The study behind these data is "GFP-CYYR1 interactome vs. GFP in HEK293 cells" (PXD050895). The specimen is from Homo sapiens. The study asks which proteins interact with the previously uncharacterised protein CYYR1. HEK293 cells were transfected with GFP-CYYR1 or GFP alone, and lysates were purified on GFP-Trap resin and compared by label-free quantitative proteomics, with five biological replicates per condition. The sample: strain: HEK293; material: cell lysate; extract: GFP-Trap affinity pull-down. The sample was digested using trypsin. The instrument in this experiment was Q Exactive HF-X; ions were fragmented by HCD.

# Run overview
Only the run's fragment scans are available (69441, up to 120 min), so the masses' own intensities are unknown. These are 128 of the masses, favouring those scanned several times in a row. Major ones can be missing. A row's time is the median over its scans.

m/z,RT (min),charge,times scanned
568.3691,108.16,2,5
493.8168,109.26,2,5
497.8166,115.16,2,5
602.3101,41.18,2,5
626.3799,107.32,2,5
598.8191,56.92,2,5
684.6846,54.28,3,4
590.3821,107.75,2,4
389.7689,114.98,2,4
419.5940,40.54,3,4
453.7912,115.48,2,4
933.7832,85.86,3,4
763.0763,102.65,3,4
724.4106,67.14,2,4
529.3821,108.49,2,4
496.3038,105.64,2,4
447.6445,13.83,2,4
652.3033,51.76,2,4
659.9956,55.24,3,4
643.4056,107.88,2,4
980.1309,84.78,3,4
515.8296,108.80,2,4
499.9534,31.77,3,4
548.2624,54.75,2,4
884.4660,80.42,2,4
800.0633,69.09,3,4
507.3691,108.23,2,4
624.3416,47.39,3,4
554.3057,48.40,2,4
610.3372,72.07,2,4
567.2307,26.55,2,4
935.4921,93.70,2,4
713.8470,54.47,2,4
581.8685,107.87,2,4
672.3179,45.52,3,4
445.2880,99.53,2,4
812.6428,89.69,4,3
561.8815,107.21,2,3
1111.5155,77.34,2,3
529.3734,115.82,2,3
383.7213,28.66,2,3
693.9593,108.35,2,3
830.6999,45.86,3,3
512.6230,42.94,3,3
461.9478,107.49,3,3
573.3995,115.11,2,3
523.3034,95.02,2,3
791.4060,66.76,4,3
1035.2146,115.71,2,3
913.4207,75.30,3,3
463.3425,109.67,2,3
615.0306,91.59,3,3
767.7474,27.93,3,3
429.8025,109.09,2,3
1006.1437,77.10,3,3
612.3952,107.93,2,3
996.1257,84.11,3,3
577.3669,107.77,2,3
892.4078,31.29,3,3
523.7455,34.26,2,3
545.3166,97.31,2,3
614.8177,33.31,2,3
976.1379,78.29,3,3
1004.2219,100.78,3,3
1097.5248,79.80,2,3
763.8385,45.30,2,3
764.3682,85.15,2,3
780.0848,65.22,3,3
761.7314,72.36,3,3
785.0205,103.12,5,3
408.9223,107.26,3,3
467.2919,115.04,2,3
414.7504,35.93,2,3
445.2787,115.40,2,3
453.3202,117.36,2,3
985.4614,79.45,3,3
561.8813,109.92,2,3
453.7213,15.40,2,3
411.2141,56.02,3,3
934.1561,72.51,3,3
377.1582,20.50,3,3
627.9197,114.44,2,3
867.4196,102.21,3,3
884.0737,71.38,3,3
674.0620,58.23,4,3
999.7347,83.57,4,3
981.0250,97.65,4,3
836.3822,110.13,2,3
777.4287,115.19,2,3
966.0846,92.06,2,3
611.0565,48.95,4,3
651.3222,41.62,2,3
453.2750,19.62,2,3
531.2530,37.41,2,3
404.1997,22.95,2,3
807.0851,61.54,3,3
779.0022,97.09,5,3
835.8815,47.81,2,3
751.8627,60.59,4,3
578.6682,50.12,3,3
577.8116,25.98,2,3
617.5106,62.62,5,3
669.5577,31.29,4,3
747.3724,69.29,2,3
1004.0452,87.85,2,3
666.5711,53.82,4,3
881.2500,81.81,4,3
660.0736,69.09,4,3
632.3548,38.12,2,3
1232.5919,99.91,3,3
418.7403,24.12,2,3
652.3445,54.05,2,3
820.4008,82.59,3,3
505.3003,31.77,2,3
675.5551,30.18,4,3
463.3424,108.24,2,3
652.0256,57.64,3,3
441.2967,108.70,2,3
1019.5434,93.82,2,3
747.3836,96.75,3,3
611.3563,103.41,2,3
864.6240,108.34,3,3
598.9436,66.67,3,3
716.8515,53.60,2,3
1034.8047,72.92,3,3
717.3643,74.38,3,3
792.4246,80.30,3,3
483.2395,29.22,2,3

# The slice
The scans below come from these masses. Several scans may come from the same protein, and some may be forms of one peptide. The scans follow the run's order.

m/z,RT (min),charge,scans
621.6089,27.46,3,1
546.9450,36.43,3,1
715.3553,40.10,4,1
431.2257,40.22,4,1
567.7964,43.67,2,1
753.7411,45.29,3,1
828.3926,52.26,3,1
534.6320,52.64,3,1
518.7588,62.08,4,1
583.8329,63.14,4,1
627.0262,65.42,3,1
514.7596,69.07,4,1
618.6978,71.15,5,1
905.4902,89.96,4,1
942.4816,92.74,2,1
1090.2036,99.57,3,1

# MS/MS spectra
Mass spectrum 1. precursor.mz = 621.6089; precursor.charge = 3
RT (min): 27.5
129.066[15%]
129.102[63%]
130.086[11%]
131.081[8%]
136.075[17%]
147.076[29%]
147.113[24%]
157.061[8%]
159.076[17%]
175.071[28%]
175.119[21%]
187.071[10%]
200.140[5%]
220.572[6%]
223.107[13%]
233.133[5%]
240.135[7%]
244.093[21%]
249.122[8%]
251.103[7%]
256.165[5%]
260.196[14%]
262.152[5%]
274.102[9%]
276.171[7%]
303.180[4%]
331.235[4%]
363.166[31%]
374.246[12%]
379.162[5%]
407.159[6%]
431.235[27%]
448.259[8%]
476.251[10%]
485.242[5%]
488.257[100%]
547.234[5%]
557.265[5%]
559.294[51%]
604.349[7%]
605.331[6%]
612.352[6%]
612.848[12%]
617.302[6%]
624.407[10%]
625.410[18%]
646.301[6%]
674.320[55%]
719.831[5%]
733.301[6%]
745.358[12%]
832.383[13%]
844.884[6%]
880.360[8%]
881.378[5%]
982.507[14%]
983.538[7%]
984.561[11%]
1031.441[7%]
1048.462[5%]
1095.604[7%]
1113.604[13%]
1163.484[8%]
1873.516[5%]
Proposed peptide: SSSYFKDSESADAGGAQR [near certain, 99%]
Peak annotations: y1 (175.119), y2 (303.180), y4 (431.235), y5 (488.257), y6 (559.294), y7 (674.320), y8 (745.358), y9 (832.383), y11 (1048.462), y12 (1163.484), y13++ (646.301), y14++ (719.831), y16++ (844.884), b2 (175.071), b2-H2O (157.061), b3-H2O (244.093), b4-H2O (407.159), a2 (147.076), int(AG) (129.066), int(SA-CO) (131.081), int(SA) (159.076), int(AD) (187.071), int(SY-CO) (223.107), int(SY) (251.103), int(SAD) (274.102), int(FK) (276.171), immonium Y (136.075)

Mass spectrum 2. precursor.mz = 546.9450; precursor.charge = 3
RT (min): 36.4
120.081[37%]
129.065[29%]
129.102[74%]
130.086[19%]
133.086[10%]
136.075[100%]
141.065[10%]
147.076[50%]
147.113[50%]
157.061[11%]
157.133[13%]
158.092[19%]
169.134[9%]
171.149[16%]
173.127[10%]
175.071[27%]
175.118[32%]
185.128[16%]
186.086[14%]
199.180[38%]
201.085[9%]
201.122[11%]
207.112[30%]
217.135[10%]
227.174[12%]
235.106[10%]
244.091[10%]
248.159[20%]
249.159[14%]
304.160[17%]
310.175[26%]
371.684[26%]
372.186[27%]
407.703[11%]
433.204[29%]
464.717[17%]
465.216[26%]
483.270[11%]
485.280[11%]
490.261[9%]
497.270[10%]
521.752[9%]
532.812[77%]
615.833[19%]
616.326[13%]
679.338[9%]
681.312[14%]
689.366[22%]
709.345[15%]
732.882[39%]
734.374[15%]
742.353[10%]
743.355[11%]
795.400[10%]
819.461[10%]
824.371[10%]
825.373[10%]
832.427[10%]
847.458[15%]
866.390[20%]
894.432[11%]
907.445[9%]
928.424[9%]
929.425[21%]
Proposed peptide: SSSFNTGRIEHLYK [very likely, 90%]
Peak annotations: y1 (147.113), y2 (310.175), y5 (689.366), y10++ (615.833), y12++ (732.882), b2 (175.071), y1-H2O (129.102), y1-NH3 (130.086), b2-H2O (157.061), b3-H2O (244.091), a2 (147.076), immonium F (120.081), immonium Y (136.075)

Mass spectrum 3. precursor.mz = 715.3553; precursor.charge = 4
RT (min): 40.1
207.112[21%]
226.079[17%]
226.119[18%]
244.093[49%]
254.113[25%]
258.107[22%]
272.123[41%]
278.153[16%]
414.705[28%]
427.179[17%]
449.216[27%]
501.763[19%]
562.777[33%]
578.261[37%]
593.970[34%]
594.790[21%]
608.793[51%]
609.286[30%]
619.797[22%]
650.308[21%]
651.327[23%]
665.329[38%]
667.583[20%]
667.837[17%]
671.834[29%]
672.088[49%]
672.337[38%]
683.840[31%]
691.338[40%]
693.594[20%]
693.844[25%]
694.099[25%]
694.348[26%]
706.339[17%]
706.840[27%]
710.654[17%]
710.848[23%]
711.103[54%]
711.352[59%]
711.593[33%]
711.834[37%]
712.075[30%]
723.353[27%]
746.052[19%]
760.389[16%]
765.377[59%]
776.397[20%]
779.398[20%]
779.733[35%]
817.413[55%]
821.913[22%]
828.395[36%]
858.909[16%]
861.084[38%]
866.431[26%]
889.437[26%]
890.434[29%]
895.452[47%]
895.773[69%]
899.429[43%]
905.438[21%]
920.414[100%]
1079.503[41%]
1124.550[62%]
Proposed peptide: SSSFNTGRIEHLYKNPQAHIEGNMK [near certain, 99%]
Peak annotations: y2 (278.153), y4 (449.216), y5 (578.261), y6 (691.338), y7 (828.395), y7++ (414.705), y8 (899.429), y10 (1124.550), y10++ (562.777), y11++ (619.797), y12++ (683.840), y13++ (765.377), y14++ (821.913), y15+++ (593.970), y20+++ (779.398), y21+++ (817.413), y22+++ (866.431), y23+++ (895.452), y23++++ (671.834), y24++++ (693.594), b10 (1079.503), b11++ (608.793), b12++ (665.329), b19+++ (723.353), b23+++ (861.084), b3-H2O (244.093), parent-H2O++++ (710.848), parent-NH3++++ (711.103), int(PQ) (226.119), y23++++ isotope (672.088), y23++++ 2nd isotope (672.337), y24++++ isotope (693.844), y24++++ 2nd isotope (694.099), y24++++ 3rd isotope (694.348), parent-NH3++++ isotope (711.352), y20+++ isotope (779.733)

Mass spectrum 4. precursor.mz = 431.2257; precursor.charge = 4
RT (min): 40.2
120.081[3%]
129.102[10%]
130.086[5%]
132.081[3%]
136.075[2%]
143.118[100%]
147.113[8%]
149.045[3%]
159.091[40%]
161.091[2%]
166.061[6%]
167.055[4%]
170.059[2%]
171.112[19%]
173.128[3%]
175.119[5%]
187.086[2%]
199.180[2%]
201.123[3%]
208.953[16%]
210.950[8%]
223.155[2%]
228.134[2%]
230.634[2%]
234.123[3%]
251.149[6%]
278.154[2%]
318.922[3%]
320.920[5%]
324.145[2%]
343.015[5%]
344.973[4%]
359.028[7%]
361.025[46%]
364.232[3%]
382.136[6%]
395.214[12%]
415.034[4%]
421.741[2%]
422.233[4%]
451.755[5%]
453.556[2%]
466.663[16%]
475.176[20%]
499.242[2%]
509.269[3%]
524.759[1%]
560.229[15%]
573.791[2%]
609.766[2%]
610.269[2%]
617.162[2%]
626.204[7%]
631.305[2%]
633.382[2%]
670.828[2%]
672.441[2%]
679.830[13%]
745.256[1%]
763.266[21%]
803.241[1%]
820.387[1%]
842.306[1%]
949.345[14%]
Proposed peptide: LIHPDEDISLEERR [very likely, 90%]
Peak annotations: y1 (175.119), y3++ (230.634), y6++ (395.214), y7++ (451.755), y8++ (509.269), y9++ (573.791), y10++ (631.305), y11++ (679.830), y11+++ (453.556), y12+++ (499.242), b3 (364.232), b7 (820.387), y11-H2O++ (670.828), a2 (199.180)

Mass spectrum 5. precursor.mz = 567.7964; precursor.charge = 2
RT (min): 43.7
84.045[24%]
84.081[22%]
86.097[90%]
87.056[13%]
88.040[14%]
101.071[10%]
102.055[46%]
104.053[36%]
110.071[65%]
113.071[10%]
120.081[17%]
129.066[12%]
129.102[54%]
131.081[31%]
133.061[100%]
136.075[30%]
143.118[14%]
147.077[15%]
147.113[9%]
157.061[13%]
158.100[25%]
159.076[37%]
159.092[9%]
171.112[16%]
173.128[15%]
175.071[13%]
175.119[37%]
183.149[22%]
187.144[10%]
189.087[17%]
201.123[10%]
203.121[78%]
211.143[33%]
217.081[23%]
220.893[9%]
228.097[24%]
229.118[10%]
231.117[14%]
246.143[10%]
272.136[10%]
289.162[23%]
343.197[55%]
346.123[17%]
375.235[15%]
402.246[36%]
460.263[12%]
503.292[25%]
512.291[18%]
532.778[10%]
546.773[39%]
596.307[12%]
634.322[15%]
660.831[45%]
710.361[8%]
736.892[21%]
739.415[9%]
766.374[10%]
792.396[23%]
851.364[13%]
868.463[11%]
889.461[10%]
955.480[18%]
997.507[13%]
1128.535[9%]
Proposed peptide: ASSSSMKIPLN [toss-up, 45%]
Peak annotations: y1 (133.061), y2 (246.143), y3 (343.197), b2 (159.076), b8 (792.396), b9 (889.461), y2-NH3 (229.118), b3-H2O (228.097), a2 (131.081), immonium K-NH3 (84.081), immonium L/I (86.097), immonium N (87.056), immonium M (104.053)

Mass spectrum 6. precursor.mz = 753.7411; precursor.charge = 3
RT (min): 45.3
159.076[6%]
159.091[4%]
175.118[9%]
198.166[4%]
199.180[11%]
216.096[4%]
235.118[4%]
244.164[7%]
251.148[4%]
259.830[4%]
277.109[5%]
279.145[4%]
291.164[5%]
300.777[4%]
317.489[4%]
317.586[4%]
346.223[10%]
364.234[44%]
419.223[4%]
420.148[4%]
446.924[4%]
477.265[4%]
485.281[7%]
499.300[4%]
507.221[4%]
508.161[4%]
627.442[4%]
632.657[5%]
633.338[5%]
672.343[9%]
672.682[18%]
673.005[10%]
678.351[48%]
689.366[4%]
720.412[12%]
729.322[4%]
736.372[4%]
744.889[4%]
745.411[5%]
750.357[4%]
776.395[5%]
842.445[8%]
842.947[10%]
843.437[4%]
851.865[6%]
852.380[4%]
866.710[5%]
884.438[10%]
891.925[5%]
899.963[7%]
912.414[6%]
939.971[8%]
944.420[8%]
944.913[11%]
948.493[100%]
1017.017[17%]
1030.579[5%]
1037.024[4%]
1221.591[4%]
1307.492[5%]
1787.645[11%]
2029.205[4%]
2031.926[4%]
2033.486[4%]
Compared with scan 4, the neutral mass is about 537.33 Da heavier. The peaks in common include that scan's b3. Moved by the same mass, divided by the ion's charge: scan 4's y3++ to 499.300 (y8++ here), y7++ to 720.412 (y12++ here), y9++ to 842.445 (y14++ here), y10++ to 899.963 (y15++ here), y11++ to 948.493 (y16++ here).
Proposed peptide: LIHPDEDISLEERRAQLPK [very likely, 90%]
Peak annotations: y2 (244.164), y8++ (499.300), y12++ (720.412), y14++ (842.445), y15++ (899.963), y16++ (948.493), y17++ (1017.017), y17+++ (678.351), b3 (364.234), y16-NH3++ (939.971), b3-H2O (346.223), b14-H2O++ (843.437), a2 (199.180), int(HP) (235.118), int(IH) (251.148), y14++ isotope (842.947)

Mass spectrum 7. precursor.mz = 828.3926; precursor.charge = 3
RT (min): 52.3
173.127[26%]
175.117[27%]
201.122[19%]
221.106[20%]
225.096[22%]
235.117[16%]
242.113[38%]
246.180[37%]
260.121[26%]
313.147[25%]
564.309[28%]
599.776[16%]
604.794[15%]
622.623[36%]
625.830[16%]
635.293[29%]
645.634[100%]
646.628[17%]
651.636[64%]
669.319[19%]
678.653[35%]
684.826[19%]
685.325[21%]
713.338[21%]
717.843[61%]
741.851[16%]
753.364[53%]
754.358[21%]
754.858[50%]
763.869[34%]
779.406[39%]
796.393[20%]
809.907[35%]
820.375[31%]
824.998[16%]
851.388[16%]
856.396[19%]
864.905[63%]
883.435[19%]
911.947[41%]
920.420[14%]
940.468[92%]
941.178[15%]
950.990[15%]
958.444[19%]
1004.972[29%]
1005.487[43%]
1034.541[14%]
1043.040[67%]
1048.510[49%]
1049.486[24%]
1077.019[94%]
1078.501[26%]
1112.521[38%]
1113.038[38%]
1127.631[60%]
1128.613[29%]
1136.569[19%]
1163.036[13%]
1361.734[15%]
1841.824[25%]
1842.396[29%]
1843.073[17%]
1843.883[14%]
Proposed peptide: SATAGSEGGFLAPEYREEGAAVASR [very likely, 90%]
Peak annotations: y1 (175.117), y11++ (604.794), y12++ (669.319), y13++ (717.843), y14++ (753.364), y15++ (809.907), y16++ (883.435), y17++ (911.947), y18++ (940.468), y19++ (1004.972), y20++ (1048.510), y21++ (1077.019), y22++ (1112.521), y23++ (1163.036), b3 (260.121), b12 (1049.486), b3-H2O (242.113), b4-H2O (313.147)

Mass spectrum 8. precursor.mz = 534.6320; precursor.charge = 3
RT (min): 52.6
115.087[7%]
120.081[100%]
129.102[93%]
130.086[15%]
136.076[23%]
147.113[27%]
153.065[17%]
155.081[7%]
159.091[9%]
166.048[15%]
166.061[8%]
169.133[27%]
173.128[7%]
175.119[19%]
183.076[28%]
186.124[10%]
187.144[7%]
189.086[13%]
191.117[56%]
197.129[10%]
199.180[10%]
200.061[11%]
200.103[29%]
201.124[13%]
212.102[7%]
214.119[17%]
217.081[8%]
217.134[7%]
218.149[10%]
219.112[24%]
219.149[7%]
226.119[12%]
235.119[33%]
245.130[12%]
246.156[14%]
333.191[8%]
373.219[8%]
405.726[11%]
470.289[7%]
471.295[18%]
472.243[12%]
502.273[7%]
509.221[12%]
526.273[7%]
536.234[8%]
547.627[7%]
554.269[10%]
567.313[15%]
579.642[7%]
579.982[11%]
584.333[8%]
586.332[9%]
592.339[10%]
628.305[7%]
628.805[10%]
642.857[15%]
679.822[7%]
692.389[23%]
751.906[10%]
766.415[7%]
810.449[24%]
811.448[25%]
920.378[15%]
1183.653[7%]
Proposed peptide: AFVNVQKELAHFAK [very likely, 90%]
Peak annotations: y1 (147.113), y2 (218.149), y4 (502.273), y11++ (642.857), y12++ (692.389), b2 (219.112), y1-H2O (129.102), y1-NH3 (130.086), y2-NH3 (201.124), a2 (191.117), immonium F (120.081)

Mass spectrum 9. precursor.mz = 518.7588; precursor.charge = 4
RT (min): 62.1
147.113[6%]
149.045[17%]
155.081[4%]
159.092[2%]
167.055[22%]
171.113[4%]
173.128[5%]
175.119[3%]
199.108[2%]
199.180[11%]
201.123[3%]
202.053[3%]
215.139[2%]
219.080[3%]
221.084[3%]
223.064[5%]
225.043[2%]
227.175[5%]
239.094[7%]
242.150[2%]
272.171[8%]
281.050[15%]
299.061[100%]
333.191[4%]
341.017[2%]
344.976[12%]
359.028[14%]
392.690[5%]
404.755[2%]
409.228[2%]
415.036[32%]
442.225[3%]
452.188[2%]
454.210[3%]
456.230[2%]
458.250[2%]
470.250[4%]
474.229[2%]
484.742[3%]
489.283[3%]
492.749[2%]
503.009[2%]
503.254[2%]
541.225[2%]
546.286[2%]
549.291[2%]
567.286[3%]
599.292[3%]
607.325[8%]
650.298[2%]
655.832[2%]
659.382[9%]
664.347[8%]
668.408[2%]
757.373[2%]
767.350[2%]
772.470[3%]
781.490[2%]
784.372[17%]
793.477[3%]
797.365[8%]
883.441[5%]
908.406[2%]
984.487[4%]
Proposed peptide: AM[Oxidation]DDGVKELLTVGQEHWK [very likely, 90%]
Peak annotations: y1 (147.113), y2 (333.191), y3 (470.250), y4 (599.292), y6 (784.372), y6++ (392.690), y7 (883.441), y7++ (442.225), y8 (984.487), y8++ (492.749), y9++ (549.291), b2 (219.080), y6-NH3 (767.350), b2-CH4SO (155.081), b6-CH4SO (541.225), immonium W (159.092)

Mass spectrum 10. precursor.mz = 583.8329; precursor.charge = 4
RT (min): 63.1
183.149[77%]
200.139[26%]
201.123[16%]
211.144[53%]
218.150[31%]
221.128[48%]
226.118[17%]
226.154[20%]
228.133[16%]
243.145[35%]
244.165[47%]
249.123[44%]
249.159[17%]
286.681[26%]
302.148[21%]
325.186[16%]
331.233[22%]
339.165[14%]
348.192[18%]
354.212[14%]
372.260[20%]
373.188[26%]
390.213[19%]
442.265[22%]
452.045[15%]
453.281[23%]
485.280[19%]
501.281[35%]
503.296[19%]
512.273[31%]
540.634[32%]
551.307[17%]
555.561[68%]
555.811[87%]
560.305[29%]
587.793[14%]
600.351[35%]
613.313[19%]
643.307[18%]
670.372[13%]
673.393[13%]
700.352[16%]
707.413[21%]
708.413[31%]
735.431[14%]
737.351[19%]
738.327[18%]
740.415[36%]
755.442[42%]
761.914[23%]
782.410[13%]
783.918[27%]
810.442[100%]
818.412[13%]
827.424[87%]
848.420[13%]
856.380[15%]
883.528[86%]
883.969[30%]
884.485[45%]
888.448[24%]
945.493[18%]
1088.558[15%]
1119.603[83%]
Proposed peptide: IPLNKFPGFAKPGTEQYLLAK [near certain, 99%]
Peak annotations: y2 (218.150), y3 (331.233), y6 (735.431), y10 (1119.603), y10++ (560.305), y14++ (761.914), y15++ (810.442), y15+++ (540.634), y16++ (883.969), y18+++ (670.372), y20+++ (740.415), y20++++ (555.561), b2 (211.144), y2-H2O (200.139), y2-NH3 (201.123), a2 (183.149), int(FPG) (302.148), int(PLN) (325.186), int(AKPG) (354.212), int(PGFA) (373.188), int(NKF) (390.213), int(PLNK) (453.281), int(PGFAK) (501.281), int(LNKF) (503.296), int(PLNKF) (600.351), y20++++ isotope (555.811)

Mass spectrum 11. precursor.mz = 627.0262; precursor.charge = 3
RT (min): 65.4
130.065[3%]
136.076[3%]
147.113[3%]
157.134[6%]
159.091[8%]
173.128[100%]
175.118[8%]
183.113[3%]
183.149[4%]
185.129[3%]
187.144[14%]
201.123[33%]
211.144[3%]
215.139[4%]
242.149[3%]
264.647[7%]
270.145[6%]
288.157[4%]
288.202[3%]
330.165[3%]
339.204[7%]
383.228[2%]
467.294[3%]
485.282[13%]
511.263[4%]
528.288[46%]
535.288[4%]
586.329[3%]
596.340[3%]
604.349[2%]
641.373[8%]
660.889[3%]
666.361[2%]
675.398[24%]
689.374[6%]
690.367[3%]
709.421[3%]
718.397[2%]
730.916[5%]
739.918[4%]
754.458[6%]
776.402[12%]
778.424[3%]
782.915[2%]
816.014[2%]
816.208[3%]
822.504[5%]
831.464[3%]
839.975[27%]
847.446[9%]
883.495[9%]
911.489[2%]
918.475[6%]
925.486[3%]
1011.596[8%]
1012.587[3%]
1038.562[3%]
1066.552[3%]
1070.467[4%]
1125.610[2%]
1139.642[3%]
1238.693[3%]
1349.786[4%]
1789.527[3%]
Proposed peptide: SISLEPLQKELIPQQR [near certain, 99%]
Peak annotations: y1 (175.118), y4 (528.288), y4++ (264.647), y5 (641.373), y6 (754.458), y7 (883.495), y8 (1011.596), y9 (1139.642), y11 (1349.786), y11++ (675.398), y12++ (739.918), y14++ (839.975), b2 (201.123), b3 (288.157), b10 (1125.610), b11 (1238.693), y4-NH3 (511.263), y12-H2O++ (730.916), y14-NH3++ (831.464), b2-H2O (183.113), b3-H2O (270.145), b4-H2O (383.228), a2 (173.128), int(PL-CO) (183.149), int(PL) (211.144), int(LQ) (242.149), int(SLE) (330.165), int(PLQ) (339.204), int(PLQK) (467.294), int(PLQKE) (596.340), int(PLQKEL) (709.421)

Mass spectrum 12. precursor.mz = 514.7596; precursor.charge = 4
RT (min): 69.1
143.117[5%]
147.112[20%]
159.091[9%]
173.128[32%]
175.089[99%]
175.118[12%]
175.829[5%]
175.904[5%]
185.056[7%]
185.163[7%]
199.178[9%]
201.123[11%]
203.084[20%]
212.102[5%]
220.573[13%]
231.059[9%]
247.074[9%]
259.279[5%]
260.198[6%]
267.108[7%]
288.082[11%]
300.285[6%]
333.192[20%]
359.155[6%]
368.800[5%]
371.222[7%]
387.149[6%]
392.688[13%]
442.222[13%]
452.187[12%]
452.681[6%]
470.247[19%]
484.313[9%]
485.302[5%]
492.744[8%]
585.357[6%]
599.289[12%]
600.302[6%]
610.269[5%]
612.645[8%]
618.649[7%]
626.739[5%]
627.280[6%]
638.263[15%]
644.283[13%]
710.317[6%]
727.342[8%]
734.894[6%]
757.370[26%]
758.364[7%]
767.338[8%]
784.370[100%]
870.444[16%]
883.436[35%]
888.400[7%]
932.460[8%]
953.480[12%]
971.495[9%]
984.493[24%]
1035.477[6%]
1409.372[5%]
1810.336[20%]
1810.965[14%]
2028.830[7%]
Compared with scan 9, the neutral mass is about 16.00 Da lighter. Shared peaks include scan 9's y3, y4, y6, y6++, y7, y7++, y8 and y8++. Shifted by that mass: that scan's b2 to 203.084.
Proposed peptide: AMDDGVKELLTVGQEHWK [near certain, 99%]
Peak annotations: y1 (147.112), y2 (333.192), y3 (470.247), y4 (599.289), y5 (727.342), y6 (784.370), y6++ (392.688), y7 (883.436), y7++ (442.222), y8 (984.493), y8++ (492.744), y16+++ (618.649), b2 (203.084), y5-NH3 (710.317), y6-NH3 (767.338), a2 (175.089), int(TV-CO) (173.128), int(TV) (201.123), int(DD) (231.059), int(MD) (247.074), int(EH) (267.108), int(DDG) (288.082), int(DDGV) (387.149), int(GQEH) (452.187), int(KELL) (484.313), immonium W (159.091)

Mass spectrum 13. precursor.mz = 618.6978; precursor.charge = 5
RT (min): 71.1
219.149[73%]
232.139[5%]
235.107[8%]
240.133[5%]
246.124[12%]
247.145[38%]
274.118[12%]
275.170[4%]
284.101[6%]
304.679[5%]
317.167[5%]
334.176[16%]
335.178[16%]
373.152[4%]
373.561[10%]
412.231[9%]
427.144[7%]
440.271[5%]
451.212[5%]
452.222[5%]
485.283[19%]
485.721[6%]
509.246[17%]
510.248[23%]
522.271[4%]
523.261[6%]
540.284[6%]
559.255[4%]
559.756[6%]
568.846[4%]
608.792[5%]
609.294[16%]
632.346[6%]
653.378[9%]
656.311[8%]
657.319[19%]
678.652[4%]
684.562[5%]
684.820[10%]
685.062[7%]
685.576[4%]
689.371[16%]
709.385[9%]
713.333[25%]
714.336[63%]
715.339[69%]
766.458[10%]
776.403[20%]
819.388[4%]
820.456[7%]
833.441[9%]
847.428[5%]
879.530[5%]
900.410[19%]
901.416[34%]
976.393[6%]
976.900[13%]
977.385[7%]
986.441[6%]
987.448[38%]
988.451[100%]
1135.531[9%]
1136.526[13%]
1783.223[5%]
Proposed peptide: [Gln->pyro-Glu]-QLKPWCWYCNRDFDDEKILIQHQK [very likely, 90%]
Peak annotations: y2 (275.170), y3 (412.231), y4 (540.284), y5 (653.378), y6 (766.458), y7 (879.530), y7++ (440.271), y9++ (568.846), y4-NH3 (523.261)

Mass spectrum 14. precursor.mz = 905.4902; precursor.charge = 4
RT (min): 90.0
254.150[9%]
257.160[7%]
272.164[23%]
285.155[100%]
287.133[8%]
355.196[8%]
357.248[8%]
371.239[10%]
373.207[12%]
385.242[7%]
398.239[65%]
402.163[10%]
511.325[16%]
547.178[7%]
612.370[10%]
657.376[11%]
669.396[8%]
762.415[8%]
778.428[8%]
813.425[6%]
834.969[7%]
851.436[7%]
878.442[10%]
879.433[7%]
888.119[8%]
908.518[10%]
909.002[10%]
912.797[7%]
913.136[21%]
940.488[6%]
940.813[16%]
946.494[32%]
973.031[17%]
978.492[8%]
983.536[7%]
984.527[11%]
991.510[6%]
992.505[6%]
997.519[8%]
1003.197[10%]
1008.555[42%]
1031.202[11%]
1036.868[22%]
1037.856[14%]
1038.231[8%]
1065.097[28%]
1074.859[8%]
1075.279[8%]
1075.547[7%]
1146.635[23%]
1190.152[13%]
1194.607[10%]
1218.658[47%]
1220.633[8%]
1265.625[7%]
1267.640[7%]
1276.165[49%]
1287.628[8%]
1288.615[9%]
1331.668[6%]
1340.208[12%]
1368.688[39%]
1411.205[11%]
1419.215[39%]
Proposed peptide: NVALITGITGQDGSYLAEFLLEKGYEVHGIVRR [near certain, 99%]
Peak annotations: y11++ (657.376), y13++ (778.428), y14++ (834.969), y15++ (908.518), y16++ (973.031), y17++ (1008.555), y18++ (1065.097), y19++ (1146.635), y20++ (1190.152), y21++ (1218.658), y22++ (1276.165), y23++ (1340.208), y24++ (1368.688), y24+++ (912.797), y25++ (1419.215), y25+++ (946.494), y27+++ (1003.197), y28+++ (1036.868), b3 (285.155), b4 (398.239), b5 (511.325), b6 (612.370), b7 (669.396), y22-NH3++ (1267.640), y23-NH3++ (1331.668), a3 (257.160), int(TGQ) (287.133), int(TGIT) (373.207), int(LITG) (385.242), int(TGQD) (402.163), y24+++ isotope (913.136)

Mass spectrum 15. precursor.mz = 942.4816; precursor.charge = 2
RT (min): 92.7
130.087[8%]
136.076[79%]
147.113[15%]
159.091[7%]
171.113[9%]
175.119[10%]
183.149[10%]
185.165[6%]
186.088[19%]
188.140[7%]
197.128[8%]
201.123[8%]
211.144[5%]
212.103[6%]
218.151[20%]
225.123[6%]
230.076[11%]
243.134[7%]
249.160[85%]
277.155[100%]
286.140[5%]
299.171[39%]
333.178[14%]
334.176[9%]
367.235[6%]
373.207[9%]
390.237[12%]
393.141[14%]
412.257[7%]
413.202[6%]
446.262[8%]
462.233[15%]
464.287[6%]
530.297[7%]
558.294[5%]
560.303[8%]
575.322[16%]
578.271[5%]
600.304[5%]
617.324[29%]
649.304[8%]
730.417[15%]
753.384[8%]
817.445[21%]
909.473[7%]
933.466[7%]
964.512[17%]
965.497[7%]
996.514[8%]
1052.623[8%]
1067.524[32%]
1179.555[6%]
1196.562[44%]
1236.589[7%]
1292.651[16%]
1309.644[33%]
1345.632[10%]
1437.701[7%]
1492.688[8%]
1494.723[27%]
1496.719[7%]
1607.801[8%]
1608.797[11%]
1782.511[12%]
Proposed peptide: IYLGQLECFSLGNLDAK [near certain, 99%]
Peak annotations: y1 (147.113), y2 (218.151), y3 (333.178), y4 (446.262), y5 (560.303), y6 (617.324), y7 (730.417), y9 (964.512), y11 (1196.562), y12 (1309.644), y13 (1437.701), y14 (1494.723), y15 (1607.801), b2 (277.155), b3 (390.237), b5 (575.322), b7 (817.445), b9 (1067.524), y1-NH3 (130.087), y2-NH3 (201.123), y6-NH3 (600.304), b5-NH3 (558.294), a2 (249.160), parent-H2O++ (933.466), int(LG) (171.113), int(GQ) (186.088), int(LE-H2O) (225.123), int(LE) (243.134), int(LGQ) (299.171), int(YLG) (334.176), int(LGQL) (412.257), int(YLGQ) (462.233), immonium Y (136.076), y15 isotope (1608.797)

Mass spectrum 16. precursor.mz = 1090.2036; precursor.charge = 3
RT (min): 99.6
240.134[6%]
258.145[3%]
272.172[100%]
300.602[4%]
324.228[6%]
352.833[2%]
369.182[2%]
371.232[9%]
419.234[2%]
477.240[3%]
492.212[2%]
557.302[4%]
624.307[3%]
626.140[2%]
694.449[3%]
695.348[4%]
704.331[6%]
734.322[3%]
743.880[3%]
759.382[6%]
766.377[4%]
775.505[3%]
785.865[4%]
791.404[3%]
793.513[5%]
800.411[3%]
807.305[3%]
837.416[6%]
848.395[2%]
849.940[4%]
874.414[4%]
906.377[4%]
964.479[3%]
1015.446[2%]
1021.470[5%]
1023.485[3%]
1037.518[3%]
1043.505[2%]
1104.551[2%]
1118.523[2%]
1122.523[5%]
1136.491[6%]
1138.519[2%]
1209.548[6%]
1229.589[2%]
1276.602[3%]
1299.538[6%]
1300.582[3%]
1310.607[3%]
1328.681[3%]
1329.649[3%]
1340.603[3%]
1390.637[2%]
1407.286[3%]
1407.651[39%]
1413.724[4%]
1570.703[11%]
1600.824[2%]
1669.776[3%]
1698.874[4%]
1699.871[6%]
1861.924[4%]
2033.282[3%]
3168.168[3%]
Proposed peptide: EKIPIIVGDYGPMWVYPTSTFDCVVADPR [near certain, 99%]
Peak annotations: y2 (272.172), y5 (557.302), y7 (759.382), y8 (874.414), y9 (1021.470), y10 (1122.523), y11 (1209.548), y12 (1310.607), y13 (1407.651), y13++ (704.331), y14 (1570.703), y14++ (785.865), y15 (1669.776), b2 (258.145), b3 (371.232), b6 (694.449), b7 (793.513), b13 (1413.724), b14++ (800.411), b15 (1698.874), b15++ (849.940), b16 (1861.924), y3-H2O (369.182), y13-NH3 (1390.637), b2-H2O (240.134), b7-H2O (775.505), b14-H2O++ (791.404), int(IPI) (324.228), b15 isotope (1699.871)

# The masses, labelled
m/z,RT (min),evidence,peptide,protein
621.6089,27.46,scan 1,SSSYFKDSESADAGGAQR,SNX9
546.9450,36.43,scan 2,SSSFNTGRIEHLYK,GMDS
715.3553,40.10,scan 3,SSSFNTGRIEHLYKNPQAHIEGNMK,GMDS
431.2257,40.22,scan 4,LIHPDEDISLEERR,ZNF207
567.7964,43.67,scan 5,ASSSSMKIPLN (only a guess),"SNX9, if the peptide is right"
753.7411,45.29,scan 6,LIHPDEDISLEERRAQLPK,ZNF207
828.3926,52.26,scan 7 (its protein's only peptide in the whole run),SATAGSEGGFLAPEYREEGAAVASR,FBN2 (rests on one peptide)
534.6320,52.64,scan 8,AFVNVQKELAHFAK,RBIS
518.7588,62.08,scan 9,AM[Oxidation]DDGVKELLTVGQEHWK,SNX9
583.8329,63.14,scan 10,IPLNKFPGFAKPGTEQYLLAK,SNX9
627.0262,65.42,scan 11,SISLEPLQKELIPQQR,RBIS
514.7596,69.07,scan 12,AMDDGVKELLTVGQEHWK,SNX9
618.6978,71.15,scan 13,[Gln->pyro-Glu]-QLKPWCWYCNRDFDDEKILIQHQK,ZNF207
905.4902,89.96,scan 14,NVALITGITGQDGSYLAEFLLEKGYEVHGIVRR,GMDS
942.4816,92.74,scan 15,IYLGQLECFSLGNLDAK,GMDS
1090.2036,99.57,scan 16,EKIPIIVGDYGPMWVYPTSTFDCVVADPR,SNX9

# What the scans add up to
- Scans 1, 9, 10, 12 and 16: 4 peptides of Sorting nexin-9 (SNX9, Q9Y5X1). These scans cover residues 174-191, 203-223, 230-258 and 408-425 of its 595 residues. Scan 5 may belong here too.
- Scans 2, 3, 14 and 15: 4 peptides of GDP-mannose 4,6 dehydratase (GMDS, O60547). These scans cover residues 24-81 and 230-246 of its 372 residues.
- Scans 4, 6 and 13: 3 peptides of BUB3-interacting and GLEBS motif-containing protein ZNF207 (ZNF207, O43670). These scans cover residues 8-31 and 363-381 of its 478 residues.
- Scans 8 and 11: 2 peptides of Ribosomal biogenesis factor (RBIS, Q8N0T1). These scans cover residues 53-82 of its 100 residues.